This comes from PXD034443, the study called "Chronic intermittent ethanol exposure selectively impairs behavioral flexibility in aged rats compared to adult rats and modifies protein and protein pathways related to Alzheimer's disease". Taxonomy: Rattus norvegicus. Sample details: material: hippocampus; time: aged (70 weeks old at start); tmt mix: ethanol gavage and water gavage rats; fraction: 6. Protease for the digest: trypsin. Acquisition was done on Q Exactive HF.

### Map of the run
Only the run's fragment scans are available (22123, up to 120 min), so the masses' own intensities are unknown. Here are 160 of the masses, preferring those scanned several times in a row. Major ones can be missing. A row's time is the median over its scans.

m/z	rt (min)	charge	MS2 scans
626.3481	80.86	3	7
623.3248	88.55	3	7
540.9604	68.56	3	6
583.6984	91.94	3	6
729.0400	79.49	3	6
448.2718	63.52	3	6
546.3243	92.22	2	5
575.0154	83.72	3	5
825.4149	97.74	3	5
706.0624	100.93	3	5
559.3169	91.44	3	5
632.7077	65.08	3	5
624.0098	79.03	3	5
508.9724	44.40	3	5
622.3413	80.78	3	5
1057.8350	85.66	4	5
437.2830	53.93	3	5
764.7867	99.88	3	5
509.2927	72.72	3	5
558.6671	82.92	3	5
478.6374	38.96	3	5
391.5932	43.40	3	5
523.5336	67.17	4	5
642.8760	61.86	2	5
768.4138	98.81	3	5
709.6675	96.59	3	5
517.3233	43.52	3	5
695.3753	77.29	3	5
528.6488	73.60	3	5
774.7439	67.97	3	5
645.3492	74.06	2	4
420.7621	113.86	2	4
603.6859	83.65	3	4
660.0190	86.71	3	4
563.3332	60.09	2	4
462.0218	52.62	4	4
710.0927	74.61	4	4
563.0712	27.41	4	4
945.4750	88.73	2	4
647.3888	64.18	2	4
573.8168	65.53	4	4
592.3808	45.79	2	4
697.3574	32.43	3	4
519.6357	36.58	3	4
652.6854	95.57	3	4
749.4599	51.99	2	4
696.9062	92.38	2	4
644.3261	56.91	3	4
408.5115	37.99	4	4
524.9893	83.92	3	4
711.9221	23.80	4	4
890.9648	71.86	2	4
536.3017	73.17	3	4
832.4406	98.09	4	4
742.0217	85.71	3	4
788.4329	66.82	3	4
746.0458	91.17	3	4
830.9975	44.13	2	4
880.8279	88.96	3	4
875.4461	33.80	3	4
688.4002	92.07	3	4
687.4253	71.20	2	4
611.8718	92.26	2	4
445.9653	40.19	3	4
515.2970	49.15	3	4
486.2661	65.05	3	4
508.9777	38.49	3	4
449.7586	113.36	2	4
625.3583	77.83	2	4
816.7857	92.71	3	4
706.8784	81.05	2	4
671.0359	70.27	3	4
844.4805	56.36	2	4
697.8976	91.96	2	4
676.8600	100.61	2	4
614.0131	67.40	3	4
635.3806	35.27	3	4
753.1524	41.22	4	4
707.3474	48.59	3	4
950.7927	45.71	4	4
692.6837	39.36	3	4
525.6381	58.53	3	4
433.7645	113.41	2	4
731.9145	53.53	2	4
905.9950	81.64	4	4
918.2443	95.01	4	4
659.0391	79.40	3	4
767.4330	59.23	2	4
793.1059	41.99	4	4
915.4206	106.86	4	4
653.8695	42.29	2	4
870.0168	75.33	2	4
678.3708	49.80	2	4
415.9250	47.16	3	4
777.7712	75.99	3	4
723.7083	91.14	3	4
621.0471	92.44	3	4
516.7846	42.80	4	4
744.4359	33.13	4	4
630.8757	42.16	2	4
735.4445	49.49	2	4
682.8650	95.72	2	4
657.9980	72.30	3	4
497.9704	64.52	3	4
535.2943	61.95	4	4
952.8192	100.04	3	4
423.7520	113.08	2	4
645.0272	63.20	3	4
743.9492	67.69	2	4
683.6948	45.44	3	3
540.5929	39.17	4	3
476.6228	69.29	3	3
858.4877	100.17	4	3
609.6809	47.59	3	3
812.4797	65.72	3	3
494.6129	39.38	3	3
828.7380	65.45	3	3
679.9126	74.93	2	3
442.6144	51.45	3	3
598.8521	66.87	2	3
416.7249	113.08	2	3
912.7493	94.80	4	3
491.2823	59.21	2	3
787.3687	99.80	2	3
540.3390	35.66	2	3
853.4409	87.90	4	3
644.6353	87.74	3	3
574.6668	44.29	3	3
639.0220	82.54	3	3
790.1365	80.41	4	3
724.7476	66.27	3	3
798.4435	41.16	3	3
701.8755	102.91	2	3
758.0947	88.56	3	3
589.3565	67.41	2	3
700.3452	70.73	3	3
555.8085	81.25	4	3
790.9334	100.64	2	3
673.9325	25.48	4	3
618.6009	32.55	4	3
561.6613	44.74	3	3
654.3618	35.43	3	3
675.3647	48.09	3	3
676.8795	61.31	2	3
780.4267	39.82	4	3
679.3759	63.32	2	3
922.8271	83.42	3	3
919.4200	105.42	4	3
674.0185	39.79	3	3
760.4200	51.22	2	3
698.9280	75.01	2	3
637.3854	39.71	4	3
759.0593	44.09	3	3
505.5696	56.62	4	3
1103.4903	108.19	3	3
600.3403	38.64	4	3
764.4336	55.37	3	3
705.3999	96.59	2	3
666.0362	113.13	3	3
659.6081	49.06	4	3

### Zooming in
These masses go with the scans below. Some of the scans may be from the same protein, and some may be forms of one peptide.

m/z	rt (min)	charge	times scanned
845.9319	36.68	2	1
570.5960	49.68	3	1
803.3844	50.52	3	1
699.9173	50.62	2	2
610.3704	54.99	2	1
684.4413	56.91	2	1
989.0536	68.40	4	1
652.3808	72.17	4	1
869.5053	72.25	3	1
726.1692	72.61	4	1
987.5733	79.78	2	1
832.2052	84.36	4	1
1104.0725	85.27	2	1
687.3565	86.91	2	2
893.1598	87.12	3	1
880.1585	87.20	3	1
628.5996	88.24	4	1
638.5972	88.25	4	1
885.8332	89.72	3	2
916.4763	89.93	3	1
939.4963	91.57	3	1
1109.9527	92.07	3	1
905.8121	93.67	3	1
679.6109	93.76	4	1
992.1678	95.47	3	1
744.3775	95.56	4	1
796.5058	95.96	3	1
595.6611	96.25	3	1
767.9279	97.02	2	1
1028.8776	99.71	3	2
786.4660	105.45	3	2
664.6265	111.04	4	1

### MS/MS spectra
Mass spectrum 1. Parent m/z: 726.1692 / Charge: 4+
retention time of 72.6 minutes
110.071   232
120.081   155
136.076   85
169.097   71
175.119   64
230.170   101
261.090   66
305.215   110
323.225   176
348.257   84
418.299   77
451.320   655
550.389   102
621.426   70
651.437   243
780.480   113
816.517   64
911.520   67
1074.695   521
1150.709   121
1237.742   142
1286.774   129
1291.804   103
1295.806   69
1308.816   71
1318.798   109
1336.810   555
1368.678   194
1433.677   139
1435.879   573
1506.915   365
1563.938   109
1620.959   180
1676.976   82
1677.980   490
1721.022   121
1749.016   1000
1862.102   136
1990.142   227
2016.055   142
Peak identities:
261.09  int. EM
305.22  intact tag
348.26  a1
451.32  y1
651.44  y3
780.48  y4
911.52  y5
1150.71  b5
1237.74  b6
1308.82  a7
1318.80  b7-H2O
1336.81  b7
1435.88  b8
1506.92  b9
1563.94  b10
1620.96  b11
1677.98  b12
1721.02  a13
1749.02  b13
1862.10  b14
Match: [TMTpro]-AIK[TMTpro]NDSVVAGGGAIEMELSK[TMTpro], 0.99
Protein: T-complex protein 1 subunit eta (Cct7, A0A8I6AR12)

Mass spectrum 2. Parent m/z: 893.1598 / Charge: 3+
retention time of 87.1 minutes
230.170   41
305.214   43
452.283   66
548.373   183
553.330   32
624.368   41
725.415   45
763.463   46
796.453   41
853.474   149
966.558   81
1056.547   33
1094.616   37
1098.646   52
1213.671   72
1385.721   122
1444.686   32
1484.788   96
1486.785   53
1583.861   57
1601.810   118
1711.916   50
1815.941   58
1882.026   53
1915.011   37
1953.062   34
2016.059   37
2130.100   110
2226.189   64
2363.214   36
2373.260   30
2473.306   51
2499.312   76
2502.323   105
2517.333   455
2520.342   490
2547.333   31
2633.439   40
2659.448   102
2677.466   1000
Peak identities:
305.21  intact tag
452.28  b1
548.37  y2
553.33  b2
624.37  b3
725.42  b4
763.46  y4
796.45  b5
853.47  b6
966.56  b7
1094.62  b8
1213.67  y8
1385.72  y10
1484.79  y11
1583.86  y12
1601.81  b13
1711.92  y13
1815.94  b15
1882.03  y15
1915.01  b16
1953.06  y16
2016.06  b17
2130.10  b18
2226.19  y19
2677.47  precursor
Match: [TMTpro]-FTATAGIQVVGDDLTVTNPK[TMTpro] and a sodium ion in place of a proton (+21.982 Da), position not fixed by the fragments, 0.90
Protein: Alpha-enolase (Eno1, P04764)

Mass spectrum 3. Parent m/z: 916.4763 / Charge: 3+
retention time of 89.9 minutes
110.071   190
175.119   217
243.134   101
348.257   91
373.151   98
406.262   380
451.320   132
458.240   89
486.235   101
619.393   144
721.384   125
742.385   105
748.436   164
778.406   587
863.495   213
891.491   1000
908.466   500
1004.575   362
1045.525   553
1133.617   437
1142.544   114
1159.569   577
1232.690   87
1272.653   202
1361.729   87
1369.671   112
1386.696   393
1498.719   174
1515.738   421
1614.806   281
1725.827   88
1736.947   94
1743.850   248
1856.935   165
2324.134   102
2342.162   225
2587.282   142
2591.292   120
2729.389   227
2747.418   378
Peak identities:
110.07  immonium H
175.12  y1
243.13  int. IE
373.15  int. PW[Dioxidation]G
406.26  b1
486.24  int. PW[Dioxidation]GI
619.39  y5
721.38  b3
748.44  y6
778.41  b4
863.50  a5
891.49  b5
908.47  y7
1004.58  b6
1045.53  y8
1133.62  b7
1142.54  y9-NH3
1159.57  y9
1232.69  b8
1272.65  y10
1361.73  b9
1369.67  y11-NH3
1386.70  y11
1498.72  y12-NH3
1515.74  y12
1614.81  y13
1725.83  y14-H2O
1743.85  y14
1856.94  y15
2324.13  y19-H2O
2342.16  y19
2747.42  precursor
Match: [TMTpro]-TPW[Dioxidation]GIIEVENLNHC[Carbamidomethyl]EFALLR, 0.90
Protein: Neuronal-specific septin-3 (Septin3, Q9WU34)

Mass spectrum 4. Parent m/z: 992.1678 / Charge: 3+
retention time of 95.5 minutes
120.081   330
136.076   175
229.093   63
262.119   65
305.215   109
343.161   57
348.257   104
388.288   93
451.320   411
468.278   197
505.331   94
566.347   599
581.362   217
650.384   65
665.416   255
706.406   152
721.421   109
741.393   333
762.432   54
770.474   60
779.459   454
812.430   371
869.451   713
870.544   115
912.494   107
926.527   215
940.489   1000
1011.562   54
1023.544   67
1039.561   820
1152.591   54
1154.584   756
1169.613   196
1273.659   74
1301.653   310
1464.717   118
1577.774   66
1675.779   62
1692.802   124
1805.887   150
Peak identities:
120.08  immonium F
136.08  immonium Y
229.09  int. NN
262.12  int. NF
305.22  intact tag
343.16  int. GAVD
451.32  y1
468.28  b1
566.35  y2
581.36  b2
665.42  y3
741.39  b3
762.43  y4-NH3
779.46  y4
812.43  b4
869.45  b5
912.49  a6
926.53  y5
940.49  b6
1011.56  a7
1023.54  y6-NH3
1039.56  b7
1152.59  y7-NH3
1154.58  b8
1169.61  y7
1273.66  a9
1301.65  b9
1464.72  b10
1675.78  b12-NH3
1692.80  b12
1805.89  b13
Match: [TMTpro]-YLC[Carbamidomethyl]AGAVDFYNNLENFNVDK[TMTpro], 0.99
Protein: Glycogen [starch] synthase, muscle (Gys1, A2RRU1)

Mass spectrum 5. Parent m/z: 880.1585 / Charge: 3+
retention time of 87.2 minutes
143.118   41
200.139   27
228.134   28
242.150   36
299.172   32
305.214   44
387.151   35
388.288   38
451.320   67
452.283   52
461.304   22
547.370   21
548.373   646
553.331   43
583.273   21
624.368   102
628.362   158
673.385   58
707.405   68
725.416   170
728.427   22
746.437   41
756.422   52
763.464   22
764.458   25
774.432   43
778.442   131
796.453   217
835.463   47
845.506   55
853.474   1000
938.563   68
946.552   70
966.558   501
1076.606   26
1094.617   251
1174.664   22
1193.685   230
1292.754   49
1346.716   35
Relative to scan 2, this peptide measures about 39.00 Da lighter. Recurring here: that scan's b2, b3, b4, b5, b6, b7, b8 and y2. Moved by the same mass: that scan's y8 to 1174.66, y10 to 1346.72.
Peak identities:
200.14  int. QV-CO
228.13  int. QV
242.15  int. IQ
299.17  int. GIQ
305.21  intact tag
387.15  int. VGDD
451.32  y1
452.28  b1
548.37  y2
553.33  b2
624.37  b3
628.36  y3-NH3
707.41  b4-H2O
725.42  b4
728.43  y4-H2O
746.44  y4
778.44  b5-H2O
796.45  b5
835.46  b6-H2O
845.51  y5
853.47  b6
938.56  a7
946.55  y6
966.56  b7
1076.61  b8-H2O
1094.62  b8
1174.66  y8
1193.69  b9
1292.75  b10
1346.72  y10
Match: [TMTpro]-FTATAGIQVVGDDLTVTN[Ammonia-loss]PK[TMTpro], 0.75
Protein: Alpha-enolase (Eno1, P04764), if the peptide is right

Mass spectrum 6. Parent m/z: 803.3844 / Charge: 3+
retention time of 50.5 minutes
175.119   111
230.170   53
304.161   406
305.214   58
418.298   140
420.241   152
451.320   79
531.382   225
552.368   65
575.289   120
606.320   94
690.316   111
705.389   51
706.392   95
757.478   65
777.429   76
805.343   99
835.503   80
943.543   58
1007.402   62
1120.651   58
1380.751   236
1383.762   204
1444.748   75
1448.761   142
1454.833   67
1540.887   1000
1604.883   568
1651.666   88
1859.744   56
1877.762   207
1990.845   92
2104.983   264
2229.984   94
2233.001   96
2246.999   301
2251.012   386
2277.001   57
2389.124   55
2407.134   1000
Peak identities:
175.12  y1
304.16  y2
305.21  intact tag
418.30  b1
531.38  b2
575.29  y4
690.32  y5
757.48  b4
805.34  y6
943.54  b6
1007.40  y8
1651.67  y14
1859.74  y16-H2O
1877.76  y16
1990.85  y17
2104.98  b16
Match: [TMTpro]-LLPEGEETVESDDDRDER, 0.99
Protein: Similar to human chromosome 1 open reading frame 52 (C2h1orf52, A0A8I6AL75)

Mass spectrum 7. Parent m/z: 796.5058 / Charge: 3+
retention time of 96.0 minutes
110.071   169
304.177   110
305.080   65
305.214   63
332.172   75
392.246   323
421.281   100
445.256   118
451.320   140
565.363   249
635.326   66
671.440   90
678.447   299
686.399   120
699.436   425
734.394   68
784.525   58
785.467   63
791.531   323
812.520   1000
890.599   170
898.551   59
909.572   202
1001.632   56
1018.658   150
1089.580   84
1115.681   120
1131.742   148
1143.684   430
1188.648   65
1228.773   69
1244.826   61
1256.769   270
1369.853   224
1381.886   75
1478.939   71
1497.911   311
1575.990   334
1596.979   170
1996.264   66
Peak identities:
110.07  immonium H
305.21  intact tag
332.17  int. PPH
392.25  b1
421.28  int. PPIL
445.26  int. LPPH
451.32  y1
565.36  y2
671.44  a4
678.45  y3
686.40  int. PPHLLQ
699.44  b4
784.53  a5
791.53  y4
812.52  b5
890.60  y5
909.57  b6
1001.63  y6-NH3
1018.66  y6
1131.74  y7
1143.68  b8
1228.77  a9
1244.83  y8
1256.77  b9
1369.85  b10
1381.89  y9
1478.94  y10
1497.91  b11
1575.99  y11
1596.98  b12
1996.26  y15
Match: [TMTpro]-SPPILPPHLLQVILNK[TMTpro], 0.99
Protein: 5'-AMP-activated protein kinase subunit beta-2 (Prkab2, Q9QZH4)

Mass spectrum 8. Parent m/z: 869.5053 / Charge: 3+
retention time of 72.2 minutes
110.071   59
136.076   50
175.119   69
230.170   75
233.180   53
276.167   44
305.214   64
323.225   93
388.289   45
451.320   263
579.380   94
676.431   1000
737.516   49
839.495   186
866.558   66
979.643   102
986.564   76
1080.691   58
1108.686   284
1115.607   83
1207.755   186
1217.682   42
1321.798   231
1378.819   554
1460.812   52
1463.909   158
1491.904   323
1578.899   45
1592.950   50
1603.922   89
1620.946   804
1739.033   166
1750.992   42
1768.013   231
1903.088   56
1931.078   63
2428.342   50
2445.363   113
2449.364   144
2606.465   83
Peak identities:
136.08  immonium Y
305.21  intact tag
451.32  y1
579.38  y2
676.43  y3
737.52  b1
839.50  y4
866.56  b2
979.64  b3
986.56  y5
1080.69  a4
1108.69  b4
1115.61  y6
1207.76  b5
1321.80  b6
1378.82  b7
1463.91  a8
1491.90  b8
1592.95  a9
1603.92  b9-NH3
1620.95  b9
1750.99  b10-NH3
1768.01  b10
1903.09  a11
1931.08  b11
Match: [TMTpro]-K[TMTpro]ELEVNGIEFYPQK[TMTpro], 0.99
Protein: Neuronal-specific septin-3 (Septin3, Q9WU34)

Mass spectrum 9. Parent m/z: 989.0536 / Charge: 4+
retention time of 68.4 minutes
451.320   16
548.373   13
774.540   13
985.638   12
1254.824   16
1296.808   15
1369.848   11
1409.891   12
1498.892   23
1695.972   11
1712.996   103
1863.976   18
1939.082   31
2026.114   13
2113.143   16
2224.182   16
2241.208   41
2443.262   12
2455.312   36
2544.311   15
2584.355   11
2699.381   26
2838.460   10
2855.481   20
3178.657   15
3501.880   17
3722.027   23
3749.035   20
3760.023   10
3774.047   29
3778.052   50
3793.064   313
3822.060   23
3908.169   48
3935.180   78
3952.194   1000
Peak identities:
451.32  y1
774.54  y4
985.64  y6
1254.82  y8
1296.81  b9
1369.85  y9
1409.89  b10
1498.89  y10
1695.97  b13-NH3
1713.00  b13
1939.08  y14
2026.11  y15
2113.14  y16
2224.18  b18-NH3
2241.21  b18
2443.26  y19
2455.31  b20
2544.31  y20
2584.36  b21
2699.38  b22
2838.46  b23-NH3
2855.48  b23
Match: [TMTpro]-RRPTPATLVLTSDQSSPEVDEDRIPNPLLK[TMTpro], 0.99
Protein: Protein phosphatase 1 regulatory subunit 1A (Ppp1r1a, P19103)

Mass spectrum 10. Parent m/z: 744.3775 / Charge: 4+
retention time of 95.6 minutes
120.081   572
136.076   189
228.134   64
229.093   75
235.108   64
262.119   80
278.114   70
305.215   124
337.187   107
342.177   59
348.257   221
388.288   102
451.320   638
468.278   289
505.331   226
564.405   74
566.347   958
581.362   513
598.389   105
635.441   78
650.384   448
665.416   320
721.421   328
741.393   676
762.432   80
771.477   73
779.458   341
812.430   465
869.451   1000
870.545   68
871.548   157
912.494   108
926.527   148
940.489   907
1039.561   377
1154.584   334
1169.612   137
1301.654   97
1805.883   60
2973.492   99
The same neutral mass as scan 4, at another charge and at about the same time. Shared peaks include scan 4's b9, b13, y1, y2, y3, y4, y5 and y7.
Peak identities:
120.08  immonium F
136.08  immonium Y
228.13  int. NL
229.09  int. NN
262.12  int. NF
278.11  int. YN
305.22  intact tag
342.18  int. NNL
451.32  y1
468.28  b1
566.35  y2
581.36  b2
665.42  y3
741.39  b3
762.43  y4-NH3
779.46  y4
812.43  b4
869.45  b5
912.49  a6
926.53  y5
940.49  b6
1039.56  b7
1154.58  b8
1169.61  y7
1301.65  b9
1805.88  b13
Match: [TMTpro]-YLC[Carbamidomethyl]AGAVDFYNNLENFNVDK[TMTpro], 0.99
Protein: Glycogen [starch] synthase, muscle (Gys1, A2RRU1)

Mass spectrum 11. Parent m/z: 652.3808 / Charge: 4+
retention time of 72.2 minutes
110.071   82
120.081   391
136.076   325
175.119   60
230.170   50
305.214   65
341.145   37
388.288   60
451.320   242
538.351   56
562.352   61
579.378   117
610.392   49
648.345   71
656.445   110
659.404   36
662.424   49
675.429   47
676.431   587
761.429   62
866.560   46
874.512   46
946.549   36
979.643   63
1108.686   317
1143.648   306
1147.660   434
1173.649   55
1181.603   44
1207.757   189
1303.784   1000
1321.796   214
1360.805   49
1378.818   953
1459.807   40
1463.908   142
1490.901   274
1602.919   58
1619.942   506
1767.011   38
Same neutral mass as scan 8, in a different charge state and at about the same time. Shared peaks include scan 8's b3, b4, b5, b6, b7, y1, y2 and y3.
Peak identities:
120.08  immonium F
136.08  immonium Y
305.21  intact tag
451.32  y1
562.35  y2-NH3
579.38  y2
659.40  y3-NH3
676.43  y3
866.56  b2
979.64  b3
1108.69  b4
1207.76  b5
1303.78  b6-H2O
1321.80  b6
1360.81  b7-H2O
1378.82  b7
Match: [TMTpro]-K[TMTpro]ELEVNGIEFYPQK[TMTpro], 0.99
Protein: Neuronal-specific septin-3 (Septin3, Q9WU34)

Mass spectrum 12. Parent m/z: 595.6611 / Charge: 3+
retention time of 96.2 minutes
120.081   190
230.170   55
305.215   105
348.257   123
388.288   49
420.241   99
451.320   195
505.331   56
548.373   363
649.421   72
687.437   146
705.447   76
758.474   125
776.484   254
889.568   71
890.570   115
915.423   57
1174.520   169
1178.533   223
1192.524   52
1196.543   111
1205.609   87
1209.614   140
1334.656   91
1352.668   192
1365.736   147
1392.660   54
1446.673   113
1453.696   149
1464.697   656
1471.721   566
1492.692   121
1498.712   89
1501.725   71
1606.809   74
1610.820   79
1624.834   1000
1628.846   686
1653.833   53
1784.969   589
Peak identities: no assignments
Match: unassigned

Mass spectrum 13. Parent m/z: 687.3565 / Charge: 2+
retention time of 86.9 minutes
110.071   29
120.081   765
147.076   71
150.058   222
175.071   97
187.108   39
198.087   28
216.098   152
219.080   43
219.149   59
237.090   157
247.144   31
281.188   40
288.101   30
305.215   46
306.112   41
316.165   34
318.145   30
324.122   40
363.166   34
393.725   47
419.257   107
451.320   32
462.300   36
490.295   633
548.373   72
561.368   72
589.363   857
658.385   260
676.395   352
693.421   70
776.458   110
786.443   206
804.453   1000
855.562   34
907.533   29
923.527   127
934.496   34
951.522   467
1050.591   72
Peak identities:
120.08  immonium F
147.08  int. SS-CO
150.06  y1
175.07  int. SS
187.11  int. VS
198.09  int. SQ-H2O
216.10  int. SQ
219.08  y2-H2O
219.15  int. FV-CO
237.09  y2
247.14  int. FV
305.22  intact tag
306.11  y3-H2O
324.12  y3
363.17  int. SQF
419.26  b1
462.30  a2
490.30  b2
561.37  a3
589.36  b3
658.39  b4-H2O
676.40  b4
776.46  a5
786.44  b5-H2O
804.45  b5
923.53  a6
934.50  b6-NH3
951.52  b6
1050.59  b7
Match: [TMTpro]-NAVSQFVSSM, 0.99
Protein: Cytochrome b-c1 complex subunit Rieske, mitochondrial (Uqcrfs1, P20788)

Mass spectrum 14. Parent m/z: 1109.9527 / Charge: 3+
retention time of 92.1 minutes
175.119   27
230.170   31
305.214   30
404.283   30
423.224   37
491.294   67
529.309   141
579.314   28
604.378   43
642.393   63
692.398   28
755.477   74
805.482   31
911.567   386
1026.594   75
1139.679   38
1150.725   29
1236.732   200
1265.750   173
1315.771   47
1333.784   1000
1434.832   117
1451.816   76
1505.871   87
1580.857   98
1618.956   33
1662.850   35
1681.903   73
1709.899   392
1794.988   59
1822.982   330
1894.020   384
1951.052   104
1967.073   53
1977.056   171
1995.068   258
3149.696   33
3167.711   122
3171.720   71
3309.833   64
Peak identities:
175.12  y1
305.21  intact tag
423.22  int. PPLD
491.29  b1
529.31  y5
579.31  int. PPLDGV
604.38  b2
642.39  y6
755.48  y7
911.57  y9
1026.59  y10
1139.68  y11
1150.73  b4
1236.73  y12
1265.75  b5
1315.77  y13-H2O
1333.78  y13
1434.83  y14
1451.82  b7
1505.87  y15
1580.86  b8
1618.96  y16
1681.90  a9
1709.90  b9
1794.99  a10
1822.98  b10
1894.02  b11
1967.07  a12
1977.06  b12-H2O
1995.07  b12
Match: [TMTpro]-WINK[TMTpro]DGEEELATPPLDGVILPGVTR, 0.99
Protein: Branched-chain-amino-acid aminotransferase, cytosolic (Bcat1, P54690)

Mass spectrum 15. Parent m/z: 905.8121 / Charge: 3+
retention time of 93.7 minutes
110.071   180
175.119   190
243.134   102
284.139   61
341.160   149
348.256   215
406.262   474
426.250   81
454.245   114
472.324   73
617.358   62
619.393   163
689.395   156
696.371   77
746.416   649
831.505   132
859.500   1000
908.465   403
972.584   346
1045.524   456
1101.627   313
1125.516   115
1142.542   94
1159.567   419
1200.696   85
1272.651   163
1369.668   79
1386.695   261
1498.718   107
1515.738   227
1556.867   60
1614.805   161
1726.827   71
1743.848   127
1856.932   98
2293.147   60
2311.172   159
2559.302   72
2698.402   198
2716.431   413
Compared with scan 3, the neutral mass is about 31.99 Da lighter. The peaks in common include that scan's y8, y9, y10, y11, y12, y13, y14 and y15. Moved by the same mass: scan 3's b3 to 689.40, b4 to 746.42, b5 to 859.50, b6 to 972.58, b7 to 1101.63.
Peak identities:
110.07  immonium H
175.12  y1
243.13  int. IE
284.14  int. PW
341.16  int. PWG
406.26  b1
454.25  int. PWGI
472.32  y4
619.39  y5
689.40  b3
696.37  int. PWGIIE
746.42  b4
831.51  a5
859.50  b5
908.47  y7
972.58  b6
1045.52  y8
1101.63  b7
1142.54  y9-NH3
1159.57  y9
1200.70  b8
1272.65  y10
1369.67  y11-NH3
1386.70  y11
1498.72  y12-NH3
1515.74  y12
1556.87  b11
1614.81  y13
1726.83  y14-NH3
1743.85  y14
1856.93  y15
2293.15  y19-NH3
Match: [TMTpro]-TPWGIIEVENLNHC[Carbamidomethyl]EFALLR, 0.99
Protein: Neuronal-specific septin-3 (Septin3, Q9WU34)

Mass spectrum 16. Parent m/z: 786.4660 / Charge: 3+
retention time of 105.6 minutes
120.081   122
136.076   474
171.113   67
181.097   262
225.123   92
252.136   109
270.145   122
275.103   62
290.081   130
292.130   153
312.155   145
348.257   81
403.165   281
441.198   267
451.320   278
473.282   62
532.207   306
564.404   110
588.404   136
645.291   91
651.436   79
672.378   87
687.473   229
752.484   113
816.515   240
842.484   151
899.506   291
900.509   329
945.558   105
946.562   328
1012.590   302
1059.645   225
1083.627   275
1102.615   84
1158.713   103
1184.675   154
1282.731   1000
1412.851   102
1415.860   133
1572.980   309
Peak identities:
136.08  immonium Y
451.32  y1
564.40  y2
588.40  b3
651.44  y3
687.47  b4
752.48  y4
816.52  b5
945.56  b6
1282.73  y9-NH3
Match: [TMTpro]-VAIVEELVVGYETSLK[TMTpro], 0.99
Protein: N(alpha)-acetyltransferase 15, NatA auxiliary subunit (Naa15, D3ZD89)

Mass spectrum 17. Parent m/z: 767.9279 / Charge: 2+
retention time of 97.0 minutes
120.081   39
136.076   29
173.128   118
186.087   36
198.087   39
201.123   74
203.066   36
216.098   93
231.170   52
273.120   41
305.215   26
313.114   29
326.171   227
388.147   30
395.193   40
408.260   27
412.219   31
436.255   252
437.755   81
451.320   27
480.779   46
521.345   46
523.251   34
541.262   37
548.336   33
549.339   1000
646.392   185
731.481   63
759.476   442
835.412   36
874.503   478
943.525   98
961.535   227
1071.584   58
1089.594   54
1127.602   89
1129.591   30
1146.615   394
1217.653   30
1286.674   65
Peak identities:
173.13  int. SL-CO
186.09  int. QG
198.09  int. SQ-H2O
201.12  int. SL
203.07  int. DS
216.10  int. SQ
231.17  y2
273.12  int. SQG
305.22  intact tag
326.17  int. PLD
388.15  int. DSQG
408.26  a1
436.26  b1
521.35  a2
541.26  int. PLDSQ
549.34  b2
646.39  b3
731.48  a4
759.48  b4
874.50  b5
943.53  b6-H2O
961.54  b6
1071.58  b7-H2O
1089.59  b7
1129.59  b8-NH3
1146.62  b8
1217.65  b9
1286.67  b10-H2O
Match: [TMTpro]-MLPLDSQGASLV, 0.99
Protein: Protein phosphatase 1 regulatory subunit 1A (Ppp1r1a, P19103)

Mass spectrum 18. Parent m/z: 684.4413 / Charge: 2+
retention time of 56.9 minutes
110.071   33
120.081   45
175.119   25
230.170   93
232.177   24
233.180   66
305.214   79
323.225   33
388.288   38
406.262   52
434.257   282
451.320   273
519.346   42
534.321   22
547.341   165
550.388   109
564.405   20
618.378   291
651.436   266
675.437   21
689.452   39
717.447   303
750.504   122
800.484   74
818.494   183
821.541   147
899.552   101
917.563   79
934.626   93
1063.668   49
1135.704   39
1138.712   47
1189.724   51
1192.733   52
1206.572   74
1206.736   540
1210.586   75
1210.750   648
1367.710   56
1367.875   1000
Peak identities:
305.21  intact tag
406.26  a1
434.26  b1
451.32  y1
519.35  a2
547.34  b2
550.39  y2
618.38  b3
651.44  y3
675.44  precursor-H2O²⁺
689.45  a4
717.45  b4
750.50  y4
800.48  b5-H2O
818.49  b5
821.54  y5
899.55  b6-H2O
917.56  b6
934.63  y6
1367.88  precursor
Match: [TMTpro]-EIAVTVK[TMTpro], 0.50; [TMTpro]-ELAVTVK[TMTpro], 0.50
The I/L forms fit the peaks equally well.
Protein: T-complex protein 1 subunit eta (Cct7, A0A8I6AR12)

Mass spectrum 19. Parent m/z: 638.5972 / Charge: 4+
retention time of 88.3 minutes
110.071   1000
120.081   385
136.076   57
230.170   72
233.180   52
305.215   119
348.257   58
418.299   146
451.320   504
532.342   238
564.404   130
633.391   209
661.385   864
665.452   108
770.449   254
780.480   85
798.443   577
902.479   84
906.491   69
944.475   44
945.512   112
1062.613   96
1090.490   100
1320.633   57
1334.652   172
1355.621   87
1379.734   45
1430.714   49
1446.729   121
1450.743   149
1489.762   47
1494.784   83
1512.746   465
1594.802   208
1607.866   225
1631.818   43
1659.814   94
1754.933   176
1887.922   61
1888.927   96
Peak identities:
110.07  immonium H
120.08  immonium F
305.22  intact tag
418.30  b1
451.32  y1
532.34  b2
564.40  y2
633.39  a3
661.39  b3
665.45  y3
770.45  a4
798.44  b4
945.51  b5
1062.61  y6
1379.73  y9
1489.76  b10
Match: [TMTpro]-LNEHFLNTTDFLDTIK[TMTpro] + a sodium ion in place of a proton (+21.982 Da) (site open), 0.90
Protein: Isocitrate dehydrogenase [NADP], mitochondrial (Idh2, P56574)

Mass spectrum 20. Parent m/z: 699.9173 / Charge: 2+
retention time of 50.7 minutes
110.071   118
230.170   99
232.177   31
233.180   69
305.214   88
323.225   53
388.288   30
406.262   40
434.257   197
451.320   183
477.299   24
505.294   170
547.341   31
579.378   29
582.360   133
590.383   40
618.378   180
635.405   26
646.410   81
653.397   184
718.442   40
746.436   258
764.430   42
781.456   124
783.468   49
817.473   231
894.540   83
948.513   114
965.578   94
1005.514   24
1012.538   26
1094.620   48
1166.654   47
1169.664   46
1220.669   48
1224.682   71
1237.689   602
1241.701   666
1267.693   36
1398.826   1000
Peak identities:
305.21  intact tag
406.26  a1
434.26  b1
451.32  y1
477.30  a2
505.29  b2
582.36  y2
590.38  a3
618.38  b3
653.40  y3
718.44  a4
746.44  b4
764.43  y4-NH3
781.46  y4
817.47  b5
894.54  y5
948.51  b6
965.58  y6
1398.83  precursor
Match: [TMTpro]-EALQAMK[TMTpro], 0.99
Protein: Phosphatidylinositol-3,4,5-trisphosphate-dependent Rac exchange factor 2 (Prex2, A0ABK0L6V7)

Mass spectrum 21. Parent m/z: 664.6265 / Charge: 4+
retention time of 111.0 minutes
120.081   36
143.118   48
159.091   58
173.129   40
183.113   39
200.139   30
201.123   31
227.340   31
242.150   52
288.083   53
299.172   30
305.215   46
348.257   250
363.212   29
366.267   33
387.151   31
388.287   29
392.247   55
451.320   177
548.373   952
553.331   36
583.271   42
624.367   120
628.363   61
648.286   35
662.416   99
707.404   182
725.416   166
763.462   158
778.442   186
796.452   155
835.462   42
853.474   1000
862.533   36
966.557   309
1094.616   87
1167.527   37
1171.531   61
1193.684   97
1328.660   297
Compared with scan 2, this peptide measures about 21.98 Da lighter. Shared peaks include scan 2's b3, b4, b5, b6, b7, b8, y2 and y4.
Peak identities:
120.08  immonium F
173.13  int. TV-CO
183.11  int. TV-H2O
201.12  int. TV
242.15  int. IQ
288.08  int. GDD
299.17  int. GIQ
305.22  intact tag
387.15  int. VGDD
451.32  y1
548.37  y2
553.33  b2
624.37  b3
662.42  y3
707.40  b4-H2O
725.42  b4
763.46  y4
778.44  b5-H2O
796.45  b5
835.46  b6-H2O
853.47  b6
862.53  y5
966.56  b7
1094.62  b8
1193.68  b9
Match: [TMTpro]-FTATAGIQVVGDDLTVTNPK[TMTpro], 0.99
Protein: Alpha-enolase (Eno1, P04764)

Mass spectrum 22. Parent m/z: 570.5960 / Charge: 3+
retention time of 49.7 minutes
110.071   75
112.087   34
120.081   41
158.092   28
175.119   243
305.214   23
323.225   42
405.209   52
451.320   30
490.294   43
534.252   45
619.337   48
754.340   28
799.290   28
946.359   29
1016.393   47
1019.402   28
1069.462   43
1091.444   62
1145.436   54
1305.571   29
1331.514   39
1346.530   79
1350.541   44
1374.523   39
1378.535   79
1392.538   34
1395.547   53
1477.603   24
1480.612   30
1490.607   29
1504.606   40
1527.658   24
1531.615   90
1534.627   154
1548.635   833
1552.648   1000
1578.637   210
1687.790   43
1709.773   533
Peak identities:
112.09  immonium R-NH3
120.08  immonium F
158.09  y1-NH3
175.12  y1
305.21  intact tag
405.21  y3
490.29  b3
534.25  y4
1069.46  y8
1305.57  b9
1331.51  y11-NH3
1709.77  precursor
Match: [TMTpro]-GGAEQFMEETER and a sodium ion in place of a proton (+21.982 Da), position not fixed by the fragments, 0.40
Protein: T-complex protein 1 subunit eta (Cct7, A0A8I6AR12), if the peptide is right

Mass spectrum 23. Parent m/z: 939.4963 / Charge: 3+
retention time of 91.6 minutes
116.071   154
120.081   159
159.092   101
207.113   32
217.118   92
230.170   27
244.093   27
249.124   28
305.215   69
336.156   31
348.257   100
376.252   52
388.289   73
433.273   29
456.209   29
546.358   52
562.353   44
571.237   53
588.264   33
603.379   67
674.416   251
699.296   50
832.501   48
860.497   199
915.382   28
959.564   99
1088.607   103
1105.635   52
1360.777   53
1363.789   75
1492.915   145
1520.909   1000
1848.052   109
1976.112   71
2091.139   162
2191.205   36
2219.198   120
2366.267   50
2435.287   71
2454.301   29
Peak identities:
116.07  y1
120.08  immonium F
159.09  immonium W
217.12  y2
244.09  int. QD
249.12  int. FT
305.22  intact tag
336.16  int. SFT
348.26  a1
376.25  b1
433.27  b2
456.21  int. PTEQ
546.36  b3
562.35  int. EK[TMTpro]
571.24  int. PTEQD
603.38  b4
674.42  b5
699.30  int. PTEQDQ
832.50  a6
860.50  b6
959.56  b7
1088.61  b8
1492.92  a9
1520.91  b9
1848.05  b12
1976.11  b13
2091.14  b14
2191.21  a15
2219.20  b15
2366.27  b16
2435.29  b17-H2O
Match: [TMTpro]-AGLGAWVEK[TMTpro]PTEQDQFSFTP, 0.99
Protein: Double-stranded RNA-specific editase 1 (Adarb1, P51400)

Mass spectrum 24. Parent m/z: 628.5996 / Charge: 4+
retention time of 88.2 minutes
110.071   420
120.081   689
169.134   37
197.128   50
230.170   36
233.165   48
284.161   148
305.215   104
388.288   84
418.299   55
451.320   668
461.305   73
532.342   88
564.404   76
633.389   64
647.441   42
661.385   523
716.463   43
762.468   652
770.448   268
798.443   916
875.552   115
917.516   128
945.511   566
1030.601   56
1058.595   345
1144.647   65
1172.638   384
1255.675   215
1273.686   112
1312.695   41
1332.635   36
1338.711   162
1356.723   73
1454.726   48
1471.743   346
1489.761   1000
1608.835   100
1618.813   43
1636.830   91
Relative to scan 19, the neutral mass is about 39.99 Da lighter. The peaks in common include that scan's b1, b2, b3, b4, b5, b10, y1 and y2.
Peak identities:
110.07  immonium H
120.08  immonium F
169.13  int. T[Dehydrated]I-CO
197.13  int. T[Dehydrated]I
305.22  intact tag
418.30  b1
451.32  y1
532.34  b2
564.40  y2
633.39  a3
647.44  y3
661.39  b3
762.47  y4
770.45  a4
798.44  b4
875.55  y5
917.52  a5
945.51  b5
1030.60  a6
1058.60  b6
1144.65  a7
1172.64  b7
1255.68  b8-H2O
1273.69  b8
1356.72  b9-H2O
1471.74  b10-H2O
1489.76  b10
1608.84  a11
1618.81  b11-H2O
1636.83  b11
Match: [TMTpro]-LNEHFLNTTDFLDT[Dehydrated]IK[TMTpro], 0.80; [TMTpro]-LNEHFLNTTDFLD[Dehydrated]TIK[TMTpro], 0.10
Too few site-determining ions to place the modification firmly.
Protein: Isocitrate dehydrogenase [NADP], mitochondrial (Idh2, P56574)

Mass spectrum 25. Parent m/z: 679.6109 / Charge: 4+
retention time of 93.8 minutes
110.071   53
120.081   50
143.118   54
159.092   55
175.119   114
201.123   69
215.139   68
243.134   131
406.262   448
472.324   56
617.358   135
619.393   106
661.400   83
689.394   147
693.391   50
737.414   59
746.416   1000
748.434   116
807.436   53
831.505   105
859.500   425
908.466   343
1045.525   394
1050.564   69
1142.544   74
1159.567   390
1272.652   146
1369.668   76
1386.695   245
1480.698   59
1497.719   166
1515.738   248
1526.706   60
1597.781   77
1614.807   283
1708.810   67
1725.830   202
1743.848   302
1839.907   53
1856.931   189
The same neutral mass as scan 15, in a different charge state and at about the same time. Shared peaks include that scan's y8, y9, y10, y11, y12, y13, y14 and y15.
Peak identities:
110.07  immonium H
120.08  immonium F
159.09  immonium W
175.12  y1
215.14  int. IE-CO
243.13  int. IE
406.26  b1
472.32  y4
619.39  y5
661.40  a3
689.39  b3
746.42  b4
748.43  y6
831.51  a5
859.50  b5
908.47  y7
1045.53  y8
1142.54  y9-NH3
1159.57  y9
1272.65  y10
1369.67  y11-NH3
1386.70  y11
1497.72  y12-H2O
1515.74  y12
1597.78  y13-NH3
1614.81  y13
1725.83  y14-H2O
1743.85  y14
1839.91  y15-NH3
1856.93  y15
Match: [TMTpro]-TPWGIIEVENLNHC[Carbamidomethyl]EFALLR, 0.99
Protein: Neuronal-specific septin-3 (Septin3, Q9WU34)

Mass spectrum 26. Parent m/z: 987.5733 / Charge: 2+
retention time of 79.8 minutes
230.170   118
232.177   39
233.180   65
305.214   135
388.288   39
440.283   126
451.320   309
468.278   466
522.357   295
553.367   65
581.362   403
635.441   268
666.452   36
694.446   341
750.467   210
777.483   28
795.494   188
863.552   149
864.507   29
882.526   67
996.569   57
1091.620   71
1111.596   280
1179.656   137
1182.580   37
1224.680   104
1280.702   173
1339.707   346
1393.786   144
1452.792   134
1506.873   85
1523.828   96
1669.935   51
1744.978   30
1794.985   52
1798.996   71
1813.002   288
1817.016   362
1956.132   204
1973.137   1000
Peak identities:
305.21  intact tag
440.28  a1
451.32  y1
468.28  b1
522.36  y2
553.37  a2
581.36  b2
635.44  y3
666.45  a3
694.45  b3
750.47  y4
777.48  b4-H2O
795.49  b4
863.55  y5
864.51  b5-H2O
882.53  b5
996.57  b6
1111.60  b7
1179.66  y8
1224.68  b8
1280.70  y9
1339.71  b9
1393.79  y10
1452.79  b10
1506.87  y11
1523.83  b11
Match: [TMTpro]-YILTSNDIDIAK[TMTpro], 0.99
Protein: Apolipoprotein D (Apod, P23593)

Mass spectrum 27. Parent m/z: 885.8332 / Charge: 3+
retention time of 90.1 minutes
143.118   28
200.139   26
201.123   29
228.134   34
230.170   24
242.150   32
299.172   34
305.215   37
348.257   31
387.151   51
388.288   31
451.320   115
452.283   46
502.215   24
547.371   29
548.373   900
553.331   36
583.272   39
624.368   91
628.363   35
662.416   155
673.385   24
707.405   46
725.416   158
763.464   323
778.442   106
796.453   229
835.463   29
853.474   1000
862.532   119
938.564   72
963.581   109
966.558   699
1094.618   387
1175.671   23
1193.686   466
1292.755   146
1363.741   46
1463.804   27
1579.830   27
The same neutral mass as scan 21, at another charge, but 21 min earlier. The peaks in common include scan 21's b7, b8, b9, y1, y2, y3, y4 and y5.
Peak identities:
200.14  int. QV-CO
201.12  int. TV
228.13  int. QV
242.15  int. IQ
299.17  int. GIQ
305.22  intact tag
387.15  int. VGDD
451.32  y1
452.28  b1
548.37  y2
553.33  b2
624.37  b3
662.42  y3
707.41  b4-H2O
725.42  b4
763.46  y4
778.44  b5-H2O
796.45  b5
835.46  b6-H2O
853.47  b6
862.53  y5
938.56  a7
963.58  y6
966.56  b7
1094.62  b8
1175.67  b9-H2O
1193.69  b9
1292.76  b10
1363.74  y10
1579.83  b13
Match: [TMTpro]-FTATAGIQVVGDDLTVTNPK[TMTpro], 0.99
Protein: Alpha-enolase (Eno1, P04764)

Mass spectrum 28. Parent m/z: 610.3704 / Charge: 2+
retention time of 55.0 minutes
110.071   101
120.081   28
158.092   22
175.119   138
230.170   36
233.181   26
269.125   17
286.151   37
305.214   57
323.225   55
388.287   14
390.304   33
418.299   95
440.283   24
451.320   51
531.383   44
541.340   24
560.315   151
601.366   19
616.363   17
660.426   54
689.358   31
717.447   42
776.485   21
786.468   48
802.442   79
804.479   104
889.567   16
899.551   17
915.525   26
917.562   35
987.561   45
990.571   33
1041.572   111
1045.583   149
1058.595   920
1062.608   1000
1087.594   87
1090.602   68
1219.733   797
Peak identities:
158.09  y1-NH3
175.12  y1
286.15  y2-NH3
305.21  intact tag
390.30  a1
418.30  b1
531.38  b2
560.32  y5
601.37  precursor-H2O²⁺
660.43  b3
689.36  y6
717.45  b4
776.49  a5
786.47  b5-H2O
802.44  y7
804.48  b5
889.57  a6
899.55  b6-H2O
917.56  b6
1219.73  precursor
Match: [TMTpro]-LLEGSLQR, 0.99
Protein: DnaJ homolog subfamily C member 16 (Dnajc16, Q5FVM7)

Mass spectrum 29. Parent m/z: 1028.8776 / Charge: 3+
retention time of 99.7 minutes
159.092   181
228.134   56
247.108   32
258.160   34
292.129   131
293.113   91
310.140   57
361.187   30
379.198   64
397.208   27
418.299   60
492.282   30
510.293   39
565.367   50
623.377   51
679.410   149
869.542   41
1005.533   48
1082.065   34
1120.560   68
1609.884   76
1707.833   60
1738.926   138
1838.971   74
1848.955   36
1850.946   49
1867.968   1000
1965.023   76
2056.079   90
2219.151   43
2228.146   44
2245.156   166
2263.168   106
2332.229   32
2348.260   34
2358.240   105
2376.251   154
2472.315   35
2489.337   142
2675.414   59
Peak identities:
159.09  immonium W
228.13  int. VQ
292.13  y2-H2O
293.11  y2-NH3
310.14  y2
397.21  int. PPTT
418.30  b1
510.29  int. PPTTL
565.37  b2
623.38  int. PPTTLL
679.41  b3
1005.53  b6
1082.07  b14²⁺
1120.56  b7
1609.88  b9
1738.93  b10
1850.95  b11-NH3
1867.97  b11
1965.02  b12
2472.32  b17-H2O
Match: [TMTpro]-LFNPNDDGK[TMTpro]EEPPTTLLWVQY, 0.99
Protein: N(alpha)-acetyltransferase 15, NatA auxiliary subunit (Naa15, D3ZD89)

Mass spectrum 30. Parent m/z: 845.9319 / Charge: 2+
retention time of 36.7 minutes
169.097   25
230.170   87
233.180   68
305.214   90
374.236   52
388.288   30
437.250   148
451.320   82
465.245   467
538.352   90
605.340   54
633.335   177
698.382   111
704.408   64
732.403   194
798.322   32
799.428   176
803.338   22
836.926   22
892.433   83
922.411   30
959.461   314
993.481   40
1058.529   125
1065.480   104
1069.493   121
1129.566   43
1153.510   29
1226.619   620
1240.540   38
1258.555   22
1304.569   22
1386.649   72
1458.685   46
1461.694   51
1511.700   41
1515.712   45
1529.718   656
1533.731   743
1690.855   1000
Peak identities:
169.10  int. PA
305.21  intact tag
437.25  a1
451.32  y1
465.25  b1
538.35  y2
605.34  a3
633.34  b3
698.38  y3
704.41  a4
732.40  b4
799.43  y4
836.93  precursor-H2O²⁺
892.43  b5
959.46  y5
993.48  b6
1058.53  y6
1129.57  y7
1153.51  b7
1226.62  y8
1240.54  b8
1690.86  precursor
Match: [TMTpro]-C[Carbamidomethyl]PAVC[Carbamidomethyl]TC[Carbamidomethyl]SK[TMTpro], 0.99
Protein: Leucine-rich glioma-inactivated protein 1 (Lgi1, Q8K4Y5)

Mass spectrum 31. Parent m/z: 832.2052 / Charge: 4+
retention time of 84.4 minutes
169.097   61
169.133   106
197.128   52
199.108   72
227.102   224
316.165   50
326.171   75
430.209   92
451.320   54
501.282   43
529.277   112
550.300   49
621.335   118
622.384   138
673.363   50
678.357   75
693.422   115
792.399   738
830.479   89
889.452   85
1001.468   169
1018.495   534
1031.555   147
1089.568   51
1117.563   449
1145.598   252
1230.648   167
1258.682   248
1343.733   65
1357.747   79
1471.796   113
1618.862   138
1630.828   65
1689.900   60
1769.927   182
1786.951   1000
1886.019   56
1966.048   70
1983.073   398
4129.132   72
Peak identities:
169.10  int. PA
169.13  int. PV-CO
197.13  int. PV
199.11  int. PE-CO
227.10  int. PE
316.17  int. PAF
326.17  int. PEV
430.21  int. PAFN
451.32  y1
529.28  int. PAFNV
550.30  b5
621.34  b6
622.38  y3
678.36  b7
693.42  y4
792.40  b8
830.48  y5
889.45  b9
1001.47  b10-NH3
1018.50  b10
1031.56  y8
1089.57  a11
1117.56  b11
1145.60  y9
1230.65  b12
1258.68  y10
1343.73  b13
1357.75  y11
1471.80  y12
1618.86  y13
1689.90  y14
1769.93  y15-NH3
1786.95  y15
1886.02  y16
1966.05  y17-NH3
1983.07  y17
Match: HIADLAGNPEVILPVPAFNVINGGSHAGNK[TMTpro], 0.99
Protein: Alpha-enolase (Eno1, P04764)

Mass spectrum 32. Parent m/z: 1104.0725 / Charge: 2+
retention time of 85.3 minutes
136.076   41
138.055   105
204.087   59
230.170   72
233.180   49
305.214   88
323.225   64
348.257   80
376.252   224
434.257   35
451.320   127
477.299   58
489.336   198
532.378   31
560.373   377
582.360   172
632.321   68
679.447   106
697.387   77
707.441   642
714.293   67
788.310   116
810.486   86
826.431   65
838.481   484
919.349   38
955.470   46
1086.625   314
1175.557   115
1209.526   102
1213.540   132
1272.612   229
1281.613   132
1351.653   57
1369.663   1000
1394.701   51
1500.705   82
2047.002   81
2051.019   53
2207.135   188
Peak identities:
136.08  immonium Y
305.21  intact tag
348.26  a1
376.25  b1
451.32  y1
489.34  b2
532.38  a3
560.37  b3
582.36  y2
679.45  a4
697.39  y3
707.44  b4
810.49  a5
826.43  y4
838.48  b5
955.47  y5
1175.56  y7
1272.61  y8
1351.65  y9-H2O
1369.66  y9
1500.71  y10
2207.14  precursor
Match: [TMTpro]-ALAFMPPGYEEDMK[TMTpro], 0.99
Protein: N(alpha)-acetyltransferase 15, NatA auxiliary subunit (Naa15, D3ZD89)

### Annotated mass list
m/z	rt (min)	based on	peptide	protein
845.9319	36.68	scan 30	[TMTpro]-C[Carbamidomethyl]PAVC[Carbamidomethyl]TC[Carbamidomethyl]SK[TMTpro]	Lgi1
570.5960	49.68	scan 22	[TMTpro]-GGAEQFMEETER with a sodium ion in place of a proton (+21.982 Da) (unlocalised) (only a guess)	Cct7, if the peptide is right
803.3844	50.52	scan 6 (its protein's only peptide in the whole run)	[TMTpro]-LLPEGEETVESDDDRDER	C2h1orf52 (rests on one peptide)
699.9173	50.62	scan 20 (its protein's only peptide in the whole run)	[TMTpro]-EALQAMK[TMTpro]	Prex2 (rests on one peptide)
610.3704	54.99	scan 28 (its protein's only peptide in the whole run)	[TMTpro]-LLEGSLQR	Dnajc16 (rests on one peptide)
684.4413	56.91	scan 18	[TMTpro]-EIAVTVK[TMTpro] (I or L uncertain)	Cct7
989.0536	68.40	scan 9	[TMTpro]-RRPTPATLVLTSDQSSPEVDEDRIPNPLLK[TMTpro]	Ppp1r1a
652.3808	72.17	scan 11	[TMTpro]-K[TMTpro]ELEVNGIEFYPQK[TMTpro]	Septin3
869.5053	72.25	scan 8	[TMTpro]-K[TMTpro]ELEVNGIEFYPQK[TMTpro]	Septin3
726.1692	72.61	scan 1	[TMTpro]-AIK[TMTpro]NDSVVAGGGAIEMELSK[TMTpro]	Cct7
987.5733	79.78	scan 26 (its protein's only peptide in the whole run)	[TMTpro]-YILTSNDIDIAK[TMTpro]	Apod (rests on one peptide)
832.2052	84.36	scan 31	HIADLAGNPEVILPVPAFNVINGGSHAGNK[TMTpro]	Eno1
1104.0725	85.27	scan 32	[TMTpro]-ALAFMPPGYEEDMK[TMTpro]	Naa15
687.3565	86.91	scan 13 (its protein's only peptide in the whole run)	[TMTpro]-NAVSQFVSSM	Uqcrfs1 (rests on one peptide)
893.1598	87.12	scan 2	[TMTpro]-FTATAGIQVVGDDLTVTNPK[TMTpro] with a sodium ion in place of a proton (+21.982 Da); the site is not settled	Eno1
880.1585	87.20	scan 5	[TMTpro]-FTATAGIQVVGDDLTVTN[Ammonia-loss]PK[TMTpro] (uncertain)	Eno1, if the peptide is right
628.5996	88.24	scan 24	[TMTpro]-LNEHFLNTTDFLDT[Dehydrated]IK[TMTpro] (site uncertain)	Idh2
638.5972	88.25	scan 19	[TMTpro]-LNEHFLNTTDFLDTIK[TMTpro] and a sodium ion in place of a proton (+21.982 Da), position not fixed by the fragments	Idh2
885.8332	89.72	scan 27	[TMTpro]-FTATAGIQVVGDDLTVTNPK[TMTpro]	Eno1
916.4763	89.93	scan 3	[TMTpro]-TPW[Dioxidation]GIIEVENLNHC[Carbamidomethyl]EFALLR	Septin3
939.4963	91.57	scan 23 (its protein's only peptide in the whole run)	[TMTpro]-AGLGAWVEK[TMTpro]PTEQDQFSFTP	Adarb1 (rests on one peptide)
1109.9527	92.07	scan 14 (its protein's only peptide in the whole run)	[TMTpro]-WINK[TMTpro]DGEEELATPPLDGVILPGVTR	Bcat1 (rests on one peptide)
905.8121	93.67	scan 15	[TMTpro]-TPWGIIEVENLNHC[Carbamidomethyl]EFALLR	Septin3
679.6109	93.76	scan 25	[TMTpro]-TPWGIIEVENLNHC[Carbamidomethyl]EFALLR	Septin3
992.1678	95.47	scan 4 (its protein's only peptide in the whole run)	[TMTpro]-YLC[Carbamidomethyl]AGAVDFYNNLENFNVDK[TMTpro]	Gys1 (rests on one peptide)
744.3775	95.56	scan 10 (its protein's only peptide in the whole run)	[TMTpro]-YLC[Carbamidomethyl]AGAVDFYNNLENFNVDK[TMTpro]	Gys1 (rests on one peptide)
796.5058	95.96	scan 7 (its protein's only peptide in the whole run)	[TMTpro]-SPPILPPHLLQVILNK[TMTpro]	Prkab2 (rests on one peptide)
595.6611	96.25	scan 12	not assigned	-
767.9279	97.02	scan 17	[TMTpro]-MLPLDSQGASLV	Ppp1r1a
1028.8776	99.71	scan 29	[TMTpro]-LFNPNDDGK[TMTpro]EEPPTTLLWVQY	Naa15
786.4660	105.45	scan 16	[TMTpro]-VAIVEELVVGYETSLK[TMTpro]	Naa15
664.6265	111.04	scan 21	[TMTpro]-FTATAGIQVVGDDLTVTNPK[TMTpro]	Eno1

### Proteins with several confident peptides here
- Scans 1 and 18: 2 peptides of T-complex protein 1 subunit eta (Cct7, A0A8I6AR12). These scans cover residues 138-144 and 399-418 of its 544 residues. Scan 22 may belong here too.
- Scans 2, 21, 27 and 31: 2 peptides of Alpha-enolase (Eno1, P04764). These scans cover residues 133-162 and 307-326 of its 434 residues. Scan 5 may belong here too.
- Scans 3, 8, 11, 15 and 25: 2 peptides of Neuronal-specific septin-3 (Septin3, Q9WU34). These scans cover residues 226-239 and 282-301 of its 358 residues.
- Scans 9 and 17: 2 peptides of Protein phosphatase 1 regulatory subunit 1A (Ppp1r1a, P19103). These scans cover residues 32-61 and 160-171 of its 171 residues.
- Scans 16, 29 and 32: 3 peptides of N(alpha)-acetyltransferase 15, NatA auxiliary subunit (Naa15, D3ZD89). These scans cover residues 339-354, 358-378 and 834-847 of its 865 residues.